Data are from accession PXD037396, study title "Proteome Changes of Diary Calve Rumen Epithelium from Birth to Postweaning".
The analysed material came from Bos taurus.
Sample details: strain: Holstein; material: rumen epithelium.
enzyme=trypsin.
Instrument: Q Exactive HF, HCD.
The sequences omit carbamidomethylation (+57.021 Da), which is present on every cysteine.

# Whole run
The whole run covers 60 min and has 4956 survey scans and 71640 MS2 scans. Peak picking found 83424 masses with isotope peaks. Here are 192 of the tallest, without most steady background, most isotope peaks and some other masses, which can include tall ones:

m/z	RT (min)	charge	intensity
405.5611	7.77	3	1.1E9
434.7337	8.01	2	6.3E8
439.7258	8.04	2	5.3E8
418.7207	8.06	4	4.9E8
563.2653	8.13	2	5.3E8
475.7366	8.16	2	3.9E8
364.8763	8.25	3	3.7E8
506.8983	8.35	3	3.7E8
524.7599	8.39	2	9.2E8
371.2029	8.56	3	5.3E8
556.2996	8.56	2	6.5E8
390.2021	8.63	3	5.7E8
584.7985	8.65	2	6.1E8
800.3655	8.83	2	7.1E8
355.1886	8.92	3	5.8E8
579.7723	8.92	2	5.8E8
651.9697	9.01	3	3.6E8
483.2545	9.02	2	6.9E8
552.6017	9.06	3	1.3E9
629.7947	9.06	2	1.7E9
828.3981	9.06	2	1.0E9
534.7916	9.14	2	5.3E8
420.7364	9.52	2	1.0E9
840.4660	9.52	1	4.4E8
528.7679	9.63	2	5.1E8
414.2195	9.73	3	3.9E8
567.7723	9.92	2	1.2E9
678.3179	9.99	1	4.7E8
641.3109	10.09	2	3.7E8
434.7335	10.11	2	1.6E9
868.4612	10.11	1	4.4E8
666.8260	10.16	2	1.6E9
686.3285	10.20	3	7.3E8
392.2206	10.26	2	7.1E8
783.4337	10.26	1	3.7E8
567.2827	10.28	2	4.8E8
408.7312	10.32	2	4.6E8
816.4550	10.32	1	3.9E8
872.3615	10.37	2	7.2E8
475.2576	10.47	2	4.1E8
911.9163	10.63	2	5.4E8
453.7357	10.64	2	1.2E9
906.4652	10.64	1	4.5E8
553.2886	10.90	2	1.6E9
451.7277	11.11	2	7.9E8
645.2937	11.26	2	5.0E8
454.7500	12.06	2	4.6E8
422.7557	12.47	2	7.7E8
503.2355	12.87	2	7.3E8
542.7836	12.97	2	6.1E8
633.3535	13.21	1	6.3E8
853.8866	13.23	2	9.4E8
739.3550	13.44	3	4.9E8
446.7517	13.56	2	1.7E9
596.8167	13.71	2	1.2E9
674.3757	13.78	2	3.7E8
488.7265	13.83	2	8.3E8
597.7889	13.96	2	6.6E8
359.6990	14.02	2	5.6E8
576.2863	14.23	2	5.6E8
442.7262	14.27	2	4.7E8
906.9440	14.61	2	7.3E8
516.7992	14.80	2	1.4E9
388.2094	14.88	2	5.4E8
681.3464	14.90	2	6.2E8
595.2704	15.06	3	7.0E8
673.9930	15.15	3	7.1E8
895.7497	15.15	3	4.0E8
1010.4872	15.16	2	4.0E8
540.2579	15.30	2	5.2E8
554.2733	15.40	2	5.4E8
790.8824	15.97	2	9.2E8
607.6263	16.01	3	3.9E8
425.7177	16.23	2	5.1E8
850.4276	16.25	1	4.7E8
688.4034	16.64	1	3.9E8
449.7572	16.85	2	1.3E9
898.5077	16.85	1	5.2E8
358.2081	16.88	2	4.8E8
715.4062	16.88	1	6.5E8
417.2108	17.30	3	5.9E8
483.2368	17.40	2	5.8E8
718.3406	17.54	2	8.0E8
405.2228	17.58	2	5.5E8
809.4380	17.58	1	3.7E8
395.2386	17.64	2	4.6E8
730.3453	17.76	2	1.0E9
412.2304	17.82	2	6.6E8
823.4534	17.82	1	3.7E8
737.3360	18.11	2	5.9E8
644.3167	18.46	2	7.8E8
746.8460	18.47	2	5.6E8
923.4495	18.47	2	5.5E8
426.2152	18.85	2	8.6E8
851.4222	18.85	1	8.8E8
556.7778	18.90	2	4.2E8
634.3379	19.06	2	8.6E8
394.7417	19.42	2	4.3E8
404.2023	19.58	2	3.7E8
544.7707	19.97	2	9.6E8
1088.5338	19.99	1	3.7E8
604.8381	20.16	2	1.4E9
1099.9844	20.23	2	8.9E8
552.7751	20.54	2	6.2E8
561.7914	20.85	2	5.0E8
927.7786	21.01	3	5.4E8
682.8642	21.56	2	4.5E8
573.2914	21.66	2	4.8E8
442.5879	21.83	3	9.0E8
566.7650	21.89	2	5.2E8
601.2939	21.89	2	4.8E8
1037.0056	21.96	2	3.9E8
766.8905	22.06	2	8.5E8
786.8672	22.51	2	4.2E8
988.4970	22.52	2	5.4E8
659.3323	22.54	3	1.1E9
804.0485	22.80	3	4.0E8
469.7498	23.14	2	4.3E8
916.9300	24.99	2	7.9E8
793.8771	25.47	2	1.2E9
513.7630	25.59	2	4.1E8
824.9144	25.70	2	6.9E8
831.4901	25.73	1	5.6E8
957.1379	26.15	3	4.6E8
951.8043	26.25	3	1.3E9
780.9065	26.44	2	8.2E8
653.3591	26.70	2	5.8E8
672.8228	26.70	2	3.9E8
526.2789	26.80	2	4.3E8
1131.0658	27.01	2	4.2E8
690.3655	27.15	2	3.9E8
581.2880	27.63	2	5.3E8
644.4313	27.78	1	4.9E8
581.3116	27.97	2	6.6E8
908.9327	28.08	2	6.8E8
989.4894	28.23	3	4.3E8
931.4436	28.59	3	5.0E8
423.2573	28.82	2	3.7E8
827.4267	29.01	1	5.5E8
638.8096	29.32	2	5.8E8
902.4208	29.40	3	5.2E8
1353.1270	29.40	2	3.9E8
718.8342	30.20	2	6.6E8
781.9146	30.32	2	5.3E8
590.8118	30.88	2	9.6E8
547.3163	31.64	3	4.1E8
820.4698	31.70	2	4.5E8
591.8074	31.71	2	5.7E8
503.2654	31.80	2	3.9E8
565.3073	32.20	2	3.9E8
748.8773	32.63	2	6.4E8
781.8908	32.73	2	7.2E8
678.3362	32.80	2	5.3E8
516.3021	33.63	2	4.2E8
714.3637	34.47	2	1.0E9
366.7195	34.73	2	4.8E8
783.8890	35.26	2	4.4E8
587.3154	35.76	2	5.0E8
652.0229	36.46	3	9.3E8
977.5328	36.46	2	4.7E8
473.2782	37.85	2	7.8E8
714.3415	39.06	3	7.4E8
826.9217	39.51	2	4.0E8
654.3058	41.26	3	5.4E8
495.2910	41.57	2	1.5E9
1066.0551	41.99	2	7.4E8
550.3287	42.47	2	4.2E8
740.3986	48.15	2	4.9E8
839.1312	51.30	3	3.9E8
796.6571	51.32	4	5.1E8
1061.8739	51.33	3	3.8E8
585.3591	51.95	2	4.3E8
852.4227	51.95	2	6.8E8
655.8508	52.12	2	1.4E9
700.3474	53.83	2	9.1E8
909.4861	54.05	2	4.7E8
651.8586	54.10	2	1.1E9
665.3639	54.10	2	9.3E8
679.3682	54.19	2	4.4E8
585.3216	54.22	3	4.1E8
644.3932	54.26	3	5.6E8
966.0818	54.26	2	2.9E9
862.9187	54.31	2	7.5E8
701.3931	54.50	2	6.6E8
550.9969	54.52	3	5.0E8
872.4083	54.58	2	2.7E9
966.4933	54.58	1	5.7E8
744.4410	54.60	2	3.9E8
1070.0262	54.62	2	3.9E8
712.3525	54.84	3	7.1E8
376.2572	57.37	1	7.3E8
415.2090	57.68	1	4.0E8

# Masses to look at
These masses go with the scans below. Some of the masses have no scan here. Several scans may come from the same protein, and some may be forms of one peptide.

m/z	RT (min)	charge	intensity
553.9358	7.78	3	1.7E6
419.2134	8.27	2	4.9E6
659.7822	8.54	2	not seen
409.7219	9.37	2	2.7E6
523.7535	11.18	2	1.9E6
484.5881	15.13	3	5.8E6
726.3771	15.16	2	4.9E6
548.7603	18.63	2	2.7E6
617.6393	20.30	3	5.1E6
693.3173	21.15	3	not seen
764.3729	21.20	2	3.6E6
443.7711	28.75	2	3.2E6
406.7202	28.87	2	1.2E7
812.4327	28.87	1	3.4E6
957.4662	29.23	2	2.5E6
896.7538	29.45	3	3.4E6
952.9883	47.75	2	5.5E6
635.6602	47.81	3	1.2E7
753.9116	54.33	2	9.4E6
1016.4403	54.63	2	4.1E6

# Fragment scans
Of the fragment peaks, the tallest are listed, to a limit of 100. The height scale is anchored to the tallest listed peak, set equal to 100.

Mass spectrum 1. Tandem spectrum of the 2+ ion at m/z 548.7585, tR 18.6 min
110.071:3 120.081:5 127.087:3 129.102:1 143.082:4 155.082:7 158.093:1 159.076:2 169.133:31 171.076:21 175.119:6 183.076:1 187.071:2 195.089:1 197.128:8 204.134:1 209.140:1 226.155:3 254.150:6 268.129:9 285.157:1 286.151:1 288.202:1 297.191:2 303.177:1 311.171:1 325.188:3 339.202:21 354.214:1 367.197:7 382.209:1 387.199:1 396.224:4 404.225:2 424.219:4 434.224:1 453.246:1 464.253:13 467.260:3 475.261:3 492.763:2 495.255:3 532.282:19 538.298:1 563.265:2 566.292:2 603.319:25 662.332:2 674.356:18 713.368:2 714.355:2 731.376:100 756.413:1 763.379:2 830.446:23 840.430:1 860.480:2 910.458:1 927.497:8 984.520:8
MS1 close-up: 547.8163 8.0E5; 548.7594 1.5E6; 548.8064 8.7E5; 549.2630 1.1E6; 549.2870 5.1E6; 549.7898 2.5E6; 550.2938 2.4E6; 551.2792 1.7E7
Call: GEFTVETEGK
Confidence: probable
Source protein: Glycine--tRNA ligase (GARS1, A5D7A2)
Ions assigned:
120.081  Imm-F
129.102  y1-H2O
159.076  a2
187.071  b2
204.134  y2
434.224  y4
563.265  y5
662.332  y6
763.379  y7
910.458  y8

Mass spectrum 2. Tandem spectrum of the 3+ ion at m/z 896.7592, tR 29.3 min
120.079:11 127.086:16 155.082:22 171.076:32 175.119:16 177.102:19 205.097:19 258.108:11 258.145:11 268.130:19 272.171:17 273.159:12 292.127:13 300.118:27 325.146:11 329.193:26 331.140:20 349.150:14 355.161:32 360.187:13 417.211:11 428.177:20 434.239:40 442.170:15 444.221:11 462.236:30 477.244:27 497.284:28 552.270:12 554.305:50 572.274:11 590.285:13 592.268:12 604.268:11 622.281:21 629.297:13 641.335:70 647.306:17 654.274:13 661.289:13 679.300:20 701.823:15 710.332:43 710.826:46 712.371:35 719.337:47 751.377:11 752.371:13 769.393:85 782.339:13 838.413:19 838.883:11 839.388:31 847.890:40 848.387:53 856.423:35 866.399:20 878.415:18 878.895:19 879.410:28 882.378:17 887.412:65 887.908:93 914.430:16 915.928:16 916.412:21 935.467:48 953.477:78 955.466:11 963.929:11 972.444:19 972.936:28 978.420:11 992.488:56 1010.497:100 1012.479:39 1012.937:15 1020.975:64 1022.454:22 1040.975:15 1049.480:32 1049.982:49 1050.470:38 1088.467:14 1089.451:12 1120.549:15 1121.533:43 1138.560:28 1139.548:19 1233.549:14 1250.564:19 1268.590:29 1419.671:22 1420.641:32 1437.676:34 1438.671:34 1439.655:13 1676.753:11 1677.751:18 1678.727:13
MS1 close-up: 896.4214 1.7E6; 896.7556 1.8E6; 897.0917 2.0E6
Call: unknown

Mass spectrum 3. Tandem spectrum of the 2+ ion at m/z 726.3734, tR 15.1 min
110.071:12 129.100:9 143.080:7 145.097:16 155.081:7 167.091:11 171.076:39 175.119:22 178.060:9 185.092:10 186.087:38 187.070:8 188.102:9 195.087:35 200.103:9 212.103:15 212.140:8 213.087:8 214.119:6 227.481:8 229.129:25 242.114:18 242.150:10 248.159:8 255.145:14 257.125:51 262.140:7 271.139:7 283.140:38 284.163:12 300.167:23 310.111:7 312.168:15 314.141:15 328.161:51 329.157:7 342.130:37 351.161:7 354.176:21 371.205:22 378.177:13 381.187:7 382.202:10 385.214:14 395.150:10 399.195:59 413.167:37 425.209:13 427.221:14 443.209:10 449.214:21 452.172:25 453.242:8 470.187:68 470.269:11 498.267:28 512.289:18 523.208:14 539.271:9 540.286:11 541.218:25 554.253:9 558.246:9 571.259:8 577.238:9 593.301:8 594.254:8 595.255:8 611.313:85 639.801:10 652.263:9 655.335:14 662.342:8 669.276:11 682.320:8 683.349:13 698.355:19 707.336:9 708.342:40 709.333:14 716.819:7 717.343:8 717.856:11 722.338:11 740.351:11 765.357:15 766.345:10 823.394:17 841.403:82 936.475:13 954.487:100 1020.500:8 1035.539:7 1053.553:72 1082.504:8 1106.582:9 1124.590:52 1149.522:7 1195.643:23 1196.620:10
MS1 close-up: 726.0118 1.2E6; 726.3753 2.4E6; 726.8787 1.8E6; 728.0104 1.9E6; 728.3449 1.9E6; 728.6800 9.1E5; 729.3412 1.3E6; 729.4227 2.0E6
Call: AGGAAAVITEPEHTK
Confidence: secure
Source protein: Protein RCC2 (RCC2, A6QL85)
Ions assigned:
110.071  Imm-H
129.100  y1-H2O
143.080  internal-AA
186.087  b3
200.103  internal-GAA
214.119  internal-AAA
229.129  a4
242.150  internal-AAV
248.159  y2
257.125  b4
271.139  internal-GAAA
300.167  a5
328.161  b5
371.205  a6
381.187  b6-H2O
385.214  y3
399.195  b6
470.269  a7
498.267  b7
593.301  y5-H2O
611.313  y5
662.342  y13²⁺
717.856  prec-NH3²⁺
722.338  y6-H2O
740.351  y6
823.394  y7-H2O
841.403  y7
936.475  y8-H2O
954.487  y8
1035.539  y9-H2O
1053.553  y9
1106.582  y10-H2O
1124.590  y10
1195.643  y11

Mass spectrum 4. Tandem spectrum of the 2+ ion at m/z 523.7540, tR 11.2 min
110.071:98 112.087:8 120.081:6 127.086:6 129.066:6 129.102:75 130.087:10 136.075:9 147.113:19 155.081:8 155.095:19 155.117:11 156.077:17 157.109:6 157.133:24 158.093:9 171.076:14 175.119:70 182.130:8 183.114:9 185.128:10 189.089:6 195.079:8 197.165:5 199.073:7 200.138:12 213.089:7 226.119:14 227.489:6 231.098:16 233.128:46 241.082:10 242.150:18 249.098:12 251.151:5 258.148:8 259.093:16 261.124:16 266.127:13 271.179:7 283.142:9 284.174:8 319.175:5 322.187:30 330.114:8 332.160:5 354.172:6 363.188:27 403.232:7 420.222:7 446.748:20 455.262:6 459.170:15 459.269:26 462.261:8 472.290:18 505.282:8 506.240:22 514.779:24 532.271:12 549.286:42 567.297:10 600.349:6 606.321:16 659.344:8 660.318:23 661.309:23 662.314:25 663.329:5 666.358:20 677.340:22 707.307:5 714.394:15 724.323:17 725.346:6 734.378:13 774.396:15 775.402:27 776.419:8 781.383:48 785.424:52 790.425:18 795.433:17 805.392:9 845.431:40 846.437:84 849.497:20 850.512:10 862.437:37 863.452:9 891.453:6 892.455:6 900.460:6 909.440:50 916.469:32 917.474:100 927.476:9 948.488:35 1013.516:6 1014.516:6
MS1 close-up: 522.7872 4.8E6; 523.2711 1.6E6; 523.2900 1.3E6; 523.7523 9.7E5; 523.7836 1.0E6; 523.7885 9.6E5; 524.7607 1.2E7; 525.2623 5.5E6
Call: HQDVFSSAR
Confidence: secure
Source protein: Laminin subunit gamma-2 (LAMC2, A0AAA9ST58)
Ions assigned:
110.071  Imm-H
112.087  Imm-R-NH3
120.081  Imm-F
157.109  y1-H2O
158.093  y1-NH3
175.119  y1
249.098  b2-NH3
266.127  b2
420.222  y4
549.286  y5-H2O
567.297  y5
666.358  y6
781.383  y7
909.440  y8

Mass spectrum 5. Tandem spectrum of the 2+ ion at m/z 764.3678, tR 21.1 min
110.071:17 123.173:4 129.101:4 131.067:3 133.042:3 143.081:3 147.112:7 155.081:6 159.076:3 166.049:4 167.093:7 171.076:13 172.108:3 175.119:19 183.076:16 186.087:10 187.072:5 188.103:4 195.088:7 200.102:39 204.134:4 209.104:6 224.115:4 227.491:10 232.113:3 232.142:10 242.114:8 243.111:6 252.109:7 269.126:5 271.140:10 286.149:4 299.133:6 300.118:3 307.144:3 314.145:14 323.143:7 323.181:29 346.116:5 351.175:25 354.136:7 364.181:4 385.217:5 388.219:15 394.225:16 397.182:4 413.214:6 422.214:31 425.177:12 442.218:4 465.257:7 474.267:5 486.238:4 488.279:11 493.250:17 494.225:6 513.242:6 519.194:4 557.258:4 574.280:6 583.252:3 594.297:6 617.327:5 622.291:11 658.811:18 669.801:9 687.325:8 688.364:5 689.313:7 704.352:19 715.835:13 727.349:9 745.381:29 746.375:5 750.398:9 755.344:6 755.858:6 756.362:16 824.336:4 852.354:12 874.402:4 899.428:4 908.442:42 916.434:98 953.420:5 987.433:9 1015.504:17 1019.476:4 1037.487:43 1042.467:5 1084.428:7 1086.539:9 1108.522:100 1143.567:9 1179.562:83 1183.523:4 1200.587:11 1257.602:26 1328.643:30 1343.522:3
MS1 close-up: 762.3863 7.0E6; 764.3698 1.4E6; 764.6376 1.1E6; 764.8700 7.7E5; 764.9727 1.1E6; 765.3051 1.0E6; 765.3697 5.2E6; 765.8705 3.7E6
Call: AQAGGGAVPDTELEGR
Confidence: secure
Source protein: Laminin subunit gamma-2 (LAMC2, A0AAA9ST58)
Ions assigned:
172.108  a2
175.119  y1
183.076  b2-NH3
186.087  internal-AGG
200.102  b2
232.142  y2
243.111  internal-AGGG
271.140  b3
314.145  internal-QAGG
425.177  b6-NH3
474.267  y4
513.242  b7
594.297  b8-H2O
687.325  y6-NH3
704.352  y6
755.858  prec-NH3²⁺
916.434  y8
1015.504  y9
1086.539  y10
1143.567  y11
1200.587  y12
1257.602  y13
1328.643  y14

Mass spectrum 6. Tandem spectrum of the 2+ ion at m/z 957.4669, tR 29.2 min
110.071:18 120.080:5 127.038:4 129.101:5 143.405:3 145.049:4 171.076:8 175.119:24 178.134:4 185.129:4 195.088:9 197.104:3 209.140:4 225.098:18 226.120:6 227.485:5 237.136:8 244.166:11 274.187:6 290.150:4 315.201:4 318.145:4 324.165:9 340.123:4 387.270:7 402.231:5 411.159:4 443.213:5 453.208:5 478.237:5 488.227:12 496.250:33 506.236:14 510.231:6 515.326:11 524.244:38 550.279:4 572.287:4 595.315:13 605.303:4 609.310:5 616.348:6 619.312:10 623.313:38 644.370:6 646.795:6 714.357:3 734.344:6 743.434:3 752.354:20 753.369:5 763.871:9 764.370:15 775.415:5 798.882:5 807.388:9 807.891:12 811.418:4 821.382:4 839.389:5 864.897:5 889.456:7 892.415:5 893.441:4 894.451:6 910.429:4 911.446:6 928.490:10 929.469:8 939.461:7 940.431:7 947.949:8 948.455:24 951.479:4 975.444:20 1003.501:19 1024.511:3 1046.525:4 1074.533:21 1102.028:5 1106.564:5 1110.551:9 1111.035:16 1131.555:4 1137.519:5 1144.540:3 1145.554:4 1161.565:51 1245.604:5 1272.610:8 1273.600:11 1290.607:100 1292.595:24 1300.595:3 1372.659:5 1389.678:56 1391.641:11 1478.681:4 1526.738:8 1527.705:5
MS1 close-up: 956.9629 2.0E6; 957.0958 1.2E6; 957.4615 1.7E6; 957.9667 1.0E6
Call: LADSHVESANNMEQLVR selected as M+1
Confidence: secure
Source protein: Laminin subunit gamma-2 (LAMC2, A0AAA9ST58)
Ions assigned:
110.071  Imm-H
175.119  y1
185.129  b2
197.104  internal-SH-CO
209.140  internal-HV-CO
225.098  internal-SH
237.136  internal-HV
274.187  y2
324.165  internal-SHV
340.123  internal-DSH
387.270  y3
411.159  internal-ADSH
453.208  internal-SHVE
496.250  a5
506.236  b5-H2O
515.326  y4
524.244  b5
572.287  y10-H2O²⁺
595.315  a6
605.303  b6-H2O
623.313  b6
644.370  y5
734.344  b7-H2O
752.354  b7
763.871  y13²⁺
764.370  y13²⁺ 13C
775.415  y6
798.882  y14-NH3²⁺
807.388  y14²⁺
807.891  y14²⁺ 13C
821.382  b8-H2O
839.389  b8
864.897  y15²⁺
889.456  y7
892.415  b9-H2O
910.429  b9
947.949  prec-H2O²⁺
948.455  prec-NH3²⁺
1003.501  y8
1074.533  y9
1144.540  y10-NH3
1161.565  y10
1272.610  y11-H2O
1290.607  y11
1372.659  y12-NH3
1389.678  y12
1526.738  y13

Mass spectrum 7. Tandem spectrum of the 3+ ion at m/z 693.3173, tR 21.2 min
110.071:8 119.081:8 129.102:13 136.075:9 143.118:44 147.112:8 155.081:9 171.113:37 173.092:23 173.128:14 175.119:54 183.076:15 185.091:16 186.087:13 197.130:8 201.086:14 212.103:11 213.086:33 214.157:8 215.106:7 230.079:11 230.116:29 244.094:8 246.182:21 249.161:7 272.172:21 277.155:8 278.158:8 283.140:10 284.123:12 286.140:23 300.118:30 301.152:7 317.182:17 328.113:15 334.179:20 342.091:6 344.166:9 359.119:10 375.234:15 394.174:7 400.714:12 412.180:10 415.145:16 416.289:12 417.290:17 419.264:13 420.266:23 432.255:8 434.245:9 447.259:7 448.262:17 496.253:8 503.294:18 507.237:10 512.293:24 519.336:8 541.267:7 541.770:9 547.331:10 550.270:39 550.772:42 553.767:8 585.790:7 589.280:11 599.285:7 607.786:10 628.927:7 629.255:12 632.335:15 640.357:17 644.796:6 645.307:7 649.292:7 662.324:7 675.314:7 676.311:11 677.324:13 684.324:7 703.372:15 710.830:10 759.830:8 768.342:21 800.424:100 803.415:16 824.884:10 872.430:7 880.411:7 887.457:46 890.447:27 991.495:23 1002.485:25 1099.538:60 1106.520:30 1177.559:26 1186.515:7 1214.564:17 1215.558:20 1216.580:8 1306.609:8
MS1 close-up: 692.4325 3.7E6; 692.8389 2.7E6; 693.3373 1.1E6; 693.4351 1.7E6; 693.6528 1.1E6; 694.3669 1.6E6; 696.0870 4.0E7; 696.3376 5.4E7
Call: EATQIDNEADTSYQHSLR
Confidence: secure
Source protein: Laminin subunit gamma-2 (LAMC2, A0AAA9ST58)
Ions assigned:
110.071  Imm-H
136.075  Imm-Y
173.092  a2
175.119  y1
183.076  b2-H2O
201.086  b2
283.140  internal-ATQ-H2O
284.123  b3-H2O
301.152  internal-ATQ
359.119  internal-DNE
375.234  y3
412.180  b4-H2O
496.253  y8²⁺
512.293  y4
553.767  y9²⁺
589.280  y10²⁺
640.357  y5
644.796  y11-H2O²⁺
710.830  y12²⁺
759.830  y13-NH3²⁺
768.342  y13²⁺
803.415  y6
824.884  y14²⁺
872.430  y7-H2O
880.411  y15-NH3²⁺
890.447  y7
991.495  y8
1106.520  y9
1177.559  y10
1306.609  y11
Probably co-isolated: AVDPDSPAEASGLR, 2+, precursor 692.84. Ions: b2 171.113, b3 286.140, y4 432.255, y5 503.294, y6 632.335, y7 703.372, y8 800.424, y9 887.457, y10 1002.485, y11 1099.538, y12 1214.564

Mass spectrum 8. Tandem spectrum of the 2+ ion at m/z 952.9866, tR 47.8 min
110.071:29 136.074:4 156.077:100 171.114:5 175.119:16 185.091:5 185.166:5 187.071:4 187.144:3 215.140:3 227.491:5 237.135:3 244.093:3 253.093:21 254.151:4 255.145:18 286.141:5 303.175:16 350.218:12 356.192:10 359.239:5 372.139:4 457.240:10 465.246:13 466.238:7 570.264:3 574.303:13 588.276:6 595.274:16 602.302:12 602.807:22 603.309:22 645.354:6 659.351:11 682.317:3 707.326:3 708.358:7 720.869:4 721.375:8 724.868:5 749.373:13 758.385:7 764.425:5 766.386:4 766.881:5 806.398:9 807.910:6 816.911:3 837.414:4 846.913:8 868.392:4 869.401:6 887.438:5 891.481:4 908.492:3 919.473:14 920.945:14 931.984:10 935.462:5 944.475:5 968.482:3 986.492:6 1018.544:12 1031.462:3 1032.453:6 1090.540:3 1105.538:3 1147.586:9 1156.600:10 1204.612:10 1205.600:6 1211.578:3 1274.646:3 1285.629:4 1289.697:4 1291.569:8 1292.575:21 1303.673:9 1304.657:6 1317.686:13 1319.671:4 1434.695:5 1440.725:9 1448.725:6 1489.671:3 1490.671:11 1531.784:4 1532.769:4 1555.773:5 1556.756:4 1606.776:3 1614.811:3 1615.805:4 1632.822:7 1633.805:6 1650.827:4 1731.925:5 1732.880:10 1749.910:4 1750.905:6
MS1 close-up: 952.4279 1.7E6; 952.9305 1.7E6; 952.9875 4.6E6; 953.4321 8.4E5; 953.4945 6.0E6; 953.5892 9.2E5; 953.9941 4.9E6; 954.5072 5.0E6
Call: VIHDHFGIVEGLMTTVH
Confidence: secure
Source protein: Glyceraldehyde-3-phosphate dehydrogenase (GAPDH, P10096)
Ions assigned:
110.071  Imm-H
156.077  y1
171.114  internal-GI
185.166  a2
187.071  internal-EG
237.135  y2-H2O
253.093  internal-HD
255.145  y2
286.141  internal-VEG
350.218  b3
356.192  y3
457.240  y4
465.246  b4
570.264  y5-H2O
574.303  b10²⁺
588.276  y5
602.302  b5
602.807  b11²⁺
603.309  b11²⁺ 13C
659.351  b12²⁺
720.869  y13²⁺
721.375  a6
724.868  b13²⁺
749.373  b6
758.385  y7
766.386  b14-H2O²⁺
806.398  b7
816.911  b15-H2O²⁺
846.913  y15²⁺
887.438  y8
891.481  a8
919.473  b8
944.475  prec-NH3²⁺
968.482  y9-H2O
986.492  y9
1018.544  b9
1147.586  b10
1156.600  y11
1204.612  b11
1289.697  a12
1303.673  y12
1317.686  b12
1440.725  y13
1448.725  b13
1531.784  b14-H2O
1555.773  y14
1632.822  b15-H2O
1650.827  b15
1749.910  b16
1750.905  b16 13C

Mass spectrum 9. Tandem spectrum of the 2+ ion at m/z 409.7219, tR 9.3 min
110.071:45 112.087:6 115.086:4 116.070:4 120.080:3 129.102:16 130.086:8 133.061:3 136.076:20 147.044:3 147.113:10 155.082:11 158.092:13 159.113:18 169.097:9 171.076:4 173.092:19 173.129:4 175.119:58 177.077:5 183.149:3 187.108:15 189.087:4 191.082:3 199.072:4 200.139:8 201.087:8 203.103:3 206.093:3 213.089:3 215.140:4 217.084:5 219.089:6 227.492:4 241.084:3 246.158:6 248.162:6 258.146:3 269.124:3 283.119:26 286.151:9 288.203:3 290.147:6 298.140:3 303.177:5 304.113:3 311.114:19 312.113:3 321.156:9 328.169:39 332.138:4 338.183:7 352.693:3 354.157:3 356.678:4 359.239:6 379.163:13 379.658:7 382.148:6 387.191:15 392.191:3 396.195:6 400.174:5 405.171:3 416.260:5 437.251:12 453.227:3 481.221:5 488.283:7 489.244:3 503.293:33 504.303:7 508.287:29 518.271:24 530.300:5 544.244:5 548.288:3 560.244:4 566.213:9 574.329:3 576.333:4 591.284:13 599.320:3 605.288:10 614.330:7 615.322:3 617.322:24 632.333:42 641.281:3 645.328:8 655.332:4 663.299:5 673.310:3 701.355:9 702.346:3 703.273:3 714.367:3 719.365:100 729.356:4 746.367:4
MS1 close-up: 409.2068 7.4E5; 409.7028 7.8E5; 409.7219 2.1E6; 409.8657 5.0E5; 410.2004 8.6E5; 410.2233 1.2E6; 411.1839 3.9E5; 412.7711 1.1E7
Call: VSESLQR
Confidence: secure
Source protein: Collagen alpha-1(XVII) chain (COL17A1, A6QPB3) (or a close relative)
Ions assigned:
112.087  Imm-R-NH3
158.092  y1-NH3
159.113  a2
169.097  b2-H2O
175.119  y1
187.108  b2
286.151  y2-NH3
298.140  b3-H2O
303.177  y2
304.113  internal-SES
416.260  y3
503.293  y4
614.330  y5-H2O
632.333  y5
701.355  y6-H2O
702.346  y6-NH3
719.365  y6

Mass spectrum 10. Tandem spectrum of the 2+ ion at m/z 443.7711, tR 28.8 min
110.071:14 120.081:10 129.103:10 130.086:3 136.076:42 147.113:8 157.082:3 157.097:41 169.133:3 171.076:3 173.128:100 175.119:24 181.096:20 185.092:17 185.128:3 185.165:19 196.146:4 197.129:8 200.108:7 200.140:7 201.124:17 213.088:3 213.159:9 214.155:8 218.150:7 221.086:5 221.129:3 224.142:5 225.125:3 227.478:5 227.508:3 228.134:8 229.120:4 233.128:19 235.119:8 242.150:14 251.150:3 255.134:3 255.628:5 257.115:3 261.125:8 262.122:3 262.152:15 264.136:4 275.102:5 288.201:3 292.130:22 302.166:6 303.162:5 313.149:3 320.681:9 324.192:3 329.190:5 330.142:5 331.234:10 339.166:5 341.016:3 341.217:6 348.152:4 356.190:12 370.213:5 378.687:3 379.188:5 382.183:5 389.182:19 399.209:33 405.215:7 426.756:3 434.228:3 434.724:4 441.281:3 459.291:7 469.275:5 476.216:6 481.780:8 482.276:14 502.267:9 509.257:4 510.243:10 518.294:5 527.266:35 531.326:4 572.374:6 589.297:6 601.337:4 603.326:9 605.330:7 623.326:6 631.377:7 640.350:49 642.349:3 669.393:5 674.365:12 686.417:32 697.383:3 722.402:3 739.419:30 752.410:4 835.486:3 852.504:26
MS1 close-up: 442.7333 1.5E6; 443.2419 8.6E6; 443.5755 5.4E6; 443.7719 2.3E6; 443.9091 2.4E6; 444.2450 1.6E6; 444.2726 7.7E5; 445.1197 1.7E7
Call: SLNLQLAK
Confidence: secure
Source protein: Laminin subunit gamma-2 (LAMC2, A0AAA9ST58)
Ions assigned:
129.103  y1-H2O
130.086  y1-NH3
147.113  y1
173.128  a2
200.140  y2-H2O
201.124  b2
218.150  y2
331.234  y3
441.281  y4-H2O
459.291  y4
572.374  y5
669.393  b6
686.417  y6
Probably co-isolated: SPYQLVLQHSR, 3+, precursor 443.24. Ions: y1 175.119, b2 185.092, y2 262.152, y3 399.209, b4 476.216, y4 527.266, b5 589.297, y5 640.350, y6 739.419, y7 852.504

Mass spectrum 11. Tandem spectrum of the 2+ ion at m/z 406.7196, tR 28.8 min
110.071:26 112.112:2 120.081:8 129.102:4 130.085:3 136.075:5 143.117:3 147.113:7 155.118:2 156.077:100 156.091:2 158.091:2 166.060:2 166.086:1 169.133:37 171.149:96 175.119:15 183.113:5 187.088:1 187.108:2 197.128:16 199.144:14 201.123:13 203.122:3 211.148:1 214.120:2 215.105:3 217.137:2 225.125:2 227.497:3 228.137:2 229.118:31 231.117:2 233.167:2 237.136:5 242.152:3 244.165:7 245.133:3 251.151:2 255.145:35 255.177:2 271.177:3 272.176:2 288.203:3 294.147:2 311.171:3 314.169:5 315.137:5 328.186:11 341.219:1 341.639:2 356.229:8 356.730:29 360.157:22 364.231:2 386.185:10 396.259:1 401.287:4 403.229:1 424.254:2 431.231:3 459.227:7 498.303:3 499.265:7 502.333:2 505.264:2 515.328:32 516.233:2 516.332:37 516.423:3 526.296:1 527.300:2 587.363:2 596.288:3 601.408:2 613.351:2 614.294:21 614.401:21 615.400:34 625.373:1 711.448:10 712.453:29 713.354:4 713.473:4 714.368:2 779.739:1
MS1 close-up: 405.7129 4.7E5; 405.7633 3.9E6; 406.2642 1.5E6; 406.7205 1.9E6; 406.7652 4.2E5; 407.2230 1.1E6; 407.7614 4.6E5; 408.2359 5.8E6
Call: VVDLMVH
Confidence: secure
Source protein: Glyceraldehyde-3-phosphate dehydrogenase (GAPDH, P10096)
Ions assigned:
110.071  Imm-H
156.077  y1
171.149  a2
199.144  b2
255.145  y2
314.169  b3
328.186  internal-VDL
360.157  internal-DLM
386.185  y3
459.227  internal-VDLM
499.265  y4
596.288  y5-H2O
614.294  y5
713.354  y6

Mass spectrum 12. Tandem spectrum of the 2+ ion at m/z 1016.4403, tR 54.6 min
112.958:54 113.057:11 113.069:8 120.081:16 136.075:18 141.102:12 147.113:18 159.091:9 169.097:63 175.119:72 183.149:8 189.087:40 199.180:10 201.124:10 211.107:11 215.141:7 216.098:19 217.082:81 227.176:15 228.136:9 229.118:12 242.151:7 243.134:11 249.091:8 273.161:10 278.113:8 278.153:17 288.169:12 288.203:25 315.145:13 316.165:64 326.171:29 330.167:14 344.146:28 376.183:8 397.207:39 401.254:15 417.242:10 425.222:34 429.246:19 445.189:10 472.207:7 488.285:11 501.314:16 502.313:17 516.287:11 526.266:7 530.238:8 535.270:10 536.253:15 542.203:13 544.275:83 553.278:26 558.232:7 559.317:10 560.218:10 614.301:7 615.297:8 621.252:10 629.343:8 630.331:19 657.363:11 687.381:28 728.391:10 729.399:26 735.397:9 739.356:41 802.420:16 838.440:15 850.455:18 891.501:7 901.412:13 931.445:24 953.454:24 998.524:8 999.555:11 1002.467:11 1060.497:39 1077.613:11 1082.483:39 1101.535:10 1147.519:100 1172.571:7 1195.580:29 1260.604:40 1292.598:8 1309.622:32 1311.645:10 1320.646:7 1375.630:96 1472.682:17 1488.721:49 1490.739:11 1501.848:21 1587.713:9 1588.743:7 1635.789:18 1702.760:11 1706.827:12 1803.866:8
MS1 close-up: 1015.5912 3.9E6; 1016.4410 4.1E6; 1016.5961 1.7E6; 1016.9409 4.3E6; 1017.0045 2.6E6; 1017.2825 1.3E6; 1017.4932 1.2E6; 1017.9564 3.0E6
Call: SELDDYNLEDVWQFMK
Confidence: probable
Source protein: Collagen alpha-1(XVII) chain (COL17A1, A6QPB3)
Ions assigned:
120.081  Imm-F
136.075  Imm-Y
147.113  y1
159.091  Imm-W
189.087  a2
217.082  b2
278.153  y2
330.167  b3
344.146  internal-LDD
425.222  y3
445.189  b4
472.207  internal-NLED
535.270  y4-H2O
536.253  y4-NH3
542.203  b5-H2O
553.278  y4
560.218  b5
739.356  y5
838.440  y6
953.454  y7
1082.483  y8
1195.580  y9
1292.598  y10-NH3
1309.622  y10
1472.682  y11
1587.713  y12
1702.760  y13

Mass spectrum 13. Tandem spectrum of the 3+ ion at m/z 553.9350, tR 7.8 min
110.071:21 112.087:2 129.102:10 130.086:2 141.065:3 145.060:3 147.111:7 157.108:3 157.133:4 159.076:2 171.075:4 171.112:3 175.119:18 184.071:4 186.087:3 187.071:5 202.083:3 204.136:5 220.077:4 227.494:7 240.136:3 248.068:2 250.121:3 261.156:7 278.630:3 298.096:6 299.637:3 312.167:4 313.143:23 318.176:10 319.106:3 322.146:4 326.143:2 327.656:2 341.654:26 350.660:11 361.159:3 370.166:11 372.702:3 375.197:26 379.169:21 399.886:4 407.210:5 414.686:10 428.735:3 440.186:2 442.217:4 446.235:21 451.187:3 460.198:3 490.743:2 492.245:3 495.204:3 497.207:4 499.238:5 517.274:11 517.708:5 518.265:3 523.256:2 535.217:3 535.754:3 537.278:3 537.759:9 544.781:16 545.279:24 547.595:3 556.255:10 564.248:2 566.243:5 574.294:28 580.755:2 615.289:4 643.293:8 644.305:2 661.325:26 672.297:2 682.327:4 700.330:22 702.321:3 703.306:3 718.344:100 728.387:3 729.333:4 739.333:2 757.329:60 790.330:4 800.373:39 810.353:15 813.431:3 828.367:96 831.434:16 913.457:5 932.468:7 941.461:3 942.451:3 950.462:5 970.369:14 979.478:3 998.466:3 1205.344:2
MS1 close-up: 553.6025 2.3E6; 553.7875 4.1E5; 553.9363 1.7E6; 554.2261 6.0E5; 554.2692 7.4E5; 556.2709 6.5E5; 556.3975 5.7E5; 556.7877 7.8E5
Call: RGGGGGGGSGGALGSGAAGGGGK selected as M+1
Confidence: secure
Source protein: Collagen alpha-1(XVII) chain (COL17A1, A6QPB3)
Ions assigned:
112.087  Imm-R-NH3
129.102  y1-H2O
130.086  y1-NH3
145.060  internal-GS
147.111  y1
171.112  internal-LG
184.071  internal-GGS-H2O
186.087  internal-GGA
202.083  internal-GGS
204.136  y2
250.121  b7²⁺
261.156  y3
278.630  b8²⁺
313.143  b9-H2O²⁺
318.176  y4
322.146  b9²⁺
341.654  b10-H2O²⁺
350.660  b10²⁺
370.166  b11-H2O²⁺
375.197  y5
379.169  b11²⁺
407.210  y11-H2O²⁺
414.686  b12²⁺
442.217  b6
446.235  y6
490.743  b14-H2O²⁺
499.238  b7
517.274  y7
547.595  prec-H2O³⁺
556.255  b8
574.294  y8
643.293  b9
644.305  y9-NH3
661.325  y9
700.330  y10-H2O
718.344  y10
729.333  a11
739.333  b11-H2O
757.329  b11
800.373  a12
810.353  b12-H2O
813.431  y11-H2O
828.367  b12
831.434  y11
913.457  a13
941.461  b13
942.451  y13-NH3
998.466  b14

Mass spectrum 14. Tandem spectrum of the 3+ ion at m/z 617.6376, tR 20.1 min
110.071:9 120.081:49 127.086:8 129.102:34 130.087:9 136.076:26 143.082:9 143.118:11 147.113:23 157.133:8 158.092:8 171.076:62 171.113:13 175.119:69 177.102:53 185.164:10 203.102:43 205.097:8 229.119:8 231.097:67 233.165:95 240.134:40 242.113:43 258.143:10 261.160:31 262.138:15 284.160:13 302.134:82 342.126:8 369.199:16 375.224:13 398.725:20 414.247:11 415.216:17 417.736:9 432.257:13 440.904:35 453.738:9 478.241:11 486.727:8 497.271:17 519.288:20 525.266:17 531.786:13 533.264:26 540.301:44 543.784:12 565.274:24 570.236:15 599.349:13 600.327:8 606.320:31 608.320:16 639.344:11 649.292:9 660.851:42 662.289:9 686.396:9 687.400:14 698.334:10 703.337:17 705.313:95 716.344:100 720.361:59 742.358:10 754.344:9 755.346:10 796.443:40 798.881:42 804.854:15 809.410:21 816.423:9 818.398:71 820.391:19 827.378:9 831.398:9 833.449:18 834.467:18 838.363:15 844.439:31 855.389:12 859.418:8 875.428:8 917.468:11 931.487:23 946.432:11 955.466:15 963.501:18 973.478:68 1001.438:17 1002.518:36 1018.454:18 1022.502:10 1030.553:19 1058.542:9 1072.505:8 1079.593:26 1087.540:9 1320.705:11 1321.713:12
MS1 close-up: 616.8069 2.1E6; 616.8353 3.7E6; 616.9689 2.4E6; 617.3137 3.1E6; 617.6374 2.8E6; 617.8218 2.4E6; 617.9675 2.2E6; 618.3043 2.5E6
Call: QSLTHGSSGYINSSGSLR
Confidence: probable
Source protein: Collagen alpha-1(XVII) chain (COL17A1, A6QPB3)
Ions assigned:
110.071  Imm-H
136.076  Imm-Y
158.092  y1-NH3
175.119  y1
414.247  y4-H2O
432.257  y4
519.288  y5
606.320  y6
703.337  y7-NH3
720.361  y7
809.410  y16-H2O²⁺
816.423  y8-NH3
818.398  y16²⁺
833.449  y8
838.363  b9-NH3
855.389  b9
1001.438  b10-NH3
1018.454  b10

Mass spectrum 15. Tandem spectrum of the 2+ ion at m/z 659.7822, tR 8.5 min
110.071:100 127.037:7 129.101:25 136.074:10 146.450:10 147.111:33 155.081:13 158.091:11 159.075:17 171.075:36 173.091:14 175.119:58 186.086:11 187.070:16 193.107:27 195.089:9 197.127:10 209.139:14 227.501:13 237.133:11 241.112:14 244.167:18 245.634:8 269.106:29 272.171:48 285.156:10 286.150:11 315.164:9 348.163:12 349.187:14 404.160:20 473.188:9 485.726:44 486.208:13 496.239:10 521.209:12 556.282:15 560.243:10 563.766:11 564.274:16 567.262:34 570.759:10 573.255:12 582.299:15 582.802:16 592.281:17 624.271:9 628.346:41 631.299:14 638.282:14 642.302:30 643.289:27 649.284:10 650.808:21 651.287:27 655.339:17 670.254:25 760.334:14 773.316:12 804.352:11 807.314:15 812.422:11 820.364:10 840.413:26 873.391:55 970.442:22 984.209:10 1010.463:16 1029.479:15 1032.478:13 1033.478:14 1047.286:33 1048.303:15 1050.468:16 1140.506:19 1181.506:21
Call: HMETGNHYAMK
Confidence: secure
Source protein: cAMP-dependent protein kinase catalytic subunit alpha (PRKACA, P00517)
Ions assigned:
110.071  Imm-H
129.101  y1-H2O
136.074  Imm-Y
147.111  y1
241.112  a2
269.106  b2
349.187  y3
404.160  b7²⁺
486.208  internal-NHYA
521.209  b9²⁺
670.254  b6
807.314  b7
820.364  y7
1050.468  y9
1181.506  y10

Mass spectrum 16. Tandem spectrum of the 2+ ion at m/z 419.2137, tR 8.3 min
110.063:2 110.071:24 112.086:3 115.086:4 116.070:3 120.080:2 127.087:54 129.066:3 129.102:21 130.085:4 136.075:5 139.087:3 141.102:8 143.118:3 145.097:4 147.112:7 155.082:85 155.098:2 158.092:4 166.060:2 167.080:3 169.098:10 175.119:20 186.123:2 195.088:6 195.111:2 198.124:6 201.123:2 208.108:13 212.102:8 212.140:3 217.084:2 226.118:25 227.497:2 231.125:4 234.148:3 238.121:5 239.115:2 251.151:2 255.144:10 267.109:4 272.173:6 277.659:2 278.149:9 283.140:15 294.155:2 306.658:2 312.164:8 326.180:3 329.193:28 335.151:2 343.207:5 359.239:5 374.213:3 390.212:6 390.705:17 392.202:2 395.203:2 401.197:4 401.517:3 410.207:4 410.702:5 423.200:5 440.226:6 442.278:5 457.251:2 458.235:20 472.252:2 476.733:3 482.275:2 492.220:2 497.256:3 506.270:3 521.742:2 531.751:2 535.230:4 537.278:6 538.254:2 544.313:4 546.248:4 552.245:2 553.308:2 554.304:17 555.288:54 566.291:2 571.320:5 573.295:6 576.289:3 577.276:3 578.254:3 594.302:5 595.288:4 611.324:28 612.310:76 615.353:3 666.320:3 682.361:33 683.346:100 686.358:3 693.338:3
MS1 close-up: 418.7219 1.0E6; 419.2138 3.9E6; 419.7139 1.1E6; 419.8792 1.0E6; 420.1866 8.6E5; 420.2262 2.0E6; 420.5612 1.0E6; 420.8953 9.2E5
Call: GPAGP(+15.99)P(+15.99)GPR
Confidence: uncertain
Also possible: GPAGPP(+15.99)GP(+15.99)R, outside chance
The doubt is over which residue is modified.
Source protein: Collagen alpha-1(XVII) chain (COL17A1, A6QPB3), if the peptide is right
Ions assigned under the best match:
112.086  Imm-R-NH3
127.087  a2
129.066  internal-AG
141.102  internal-PA-CO
155.082  b2
158.092  y1-NH3
169.098  internal-PA
175.119  y1
198.124  a3
208.108  b3-H2O
226.118  b3
255.144  y2-NH3
272.173  y2
278.149  y5²⁺
283.140  b4
306.658  y6²⁺
312.164  y3-NH3
329.193  y3
390.705  y8²⁺
410.207  prec-H2O²⁺
410.702  prec-NH3²⁺
555.288  y5
595.288  y6-NH3
612.310  y6
666.320  y7-NH3
683.346  y7

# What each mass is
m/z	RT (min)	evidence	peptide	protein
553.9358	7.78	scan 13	RGGGGGGGSGGALGSGAAGGGGK selected as M+1	COL17A1
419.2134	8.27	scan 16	GPAGP(+15.99)P(+15.99)GPR (uncertain)	COL17A1, if the peptide is right
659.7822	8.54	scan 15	HMETGNHYAMK	PRKACA
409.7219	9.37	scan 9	VSESLQR	COL17A1 (or a close relative)
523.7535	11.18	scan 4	HQDVFSSAR	LAMC2
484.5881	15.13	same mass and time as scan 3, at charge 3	AGGAAAVITEPEHTK	RCC2
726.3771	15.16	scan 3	AGGAAAVITEPEHTK	RCC2
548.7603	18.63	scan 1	GEFTVETEGK	GARS1
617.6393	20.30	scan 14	QSLTHGSSGYINSSGSLR	COL17A1
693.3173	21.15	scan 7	EATQIDNEADTSYQHSLR	LAMC2
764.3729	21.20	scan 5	AQAGGGAVPDTELEGR	LAMC2
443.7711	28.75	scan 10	SLNLQLAK	LAMC2
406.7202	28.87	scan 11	VVDLMVH	GAPDH
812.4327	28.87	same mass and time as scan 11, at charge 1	VVDLMVH	GAPDH
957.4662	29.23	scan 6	LADSHVESANNMEQLVR selected as M+1	LAMC2
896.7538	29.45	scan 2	no label	-
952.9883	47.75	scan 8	VIHDHFGIVEGLMTTVH	GAPDH
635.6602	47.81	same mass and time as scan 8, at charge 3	VIHDHFGIVEGLMTTVH	GAPDH
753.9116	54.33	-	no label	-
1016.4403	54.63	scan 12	SELDDYNLEDVWQFMK	COL17A1

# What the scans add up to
- Scans 4, 5, 6, 7 and 10: 5 peptides of Laminin subunit gamma-2 (LAMC2, A0AAA9ST58). These scans cover residues 236-244, 638-653, 677-684, 765-781 and 832-849 of its 1191 residues.
- Scans 8 and 11: 2 peptides of Glyceraldehyde-3-phosphate dehydrogenase (GAPDH, P10096). These scans cover residues 161-177 and 322-328 of its 333 residues.
- Scans 9, 12, 13 and 14: 4 peptides of Collagen alpha-1(XVII) chain (COL17A1, A6QPB3). These scans cover residues 55-72, 431-453, 544-559 and 1363-1369 of its 1473 residues. 1 of the peptides could also come from a close relative. Scan 16 may belong here too.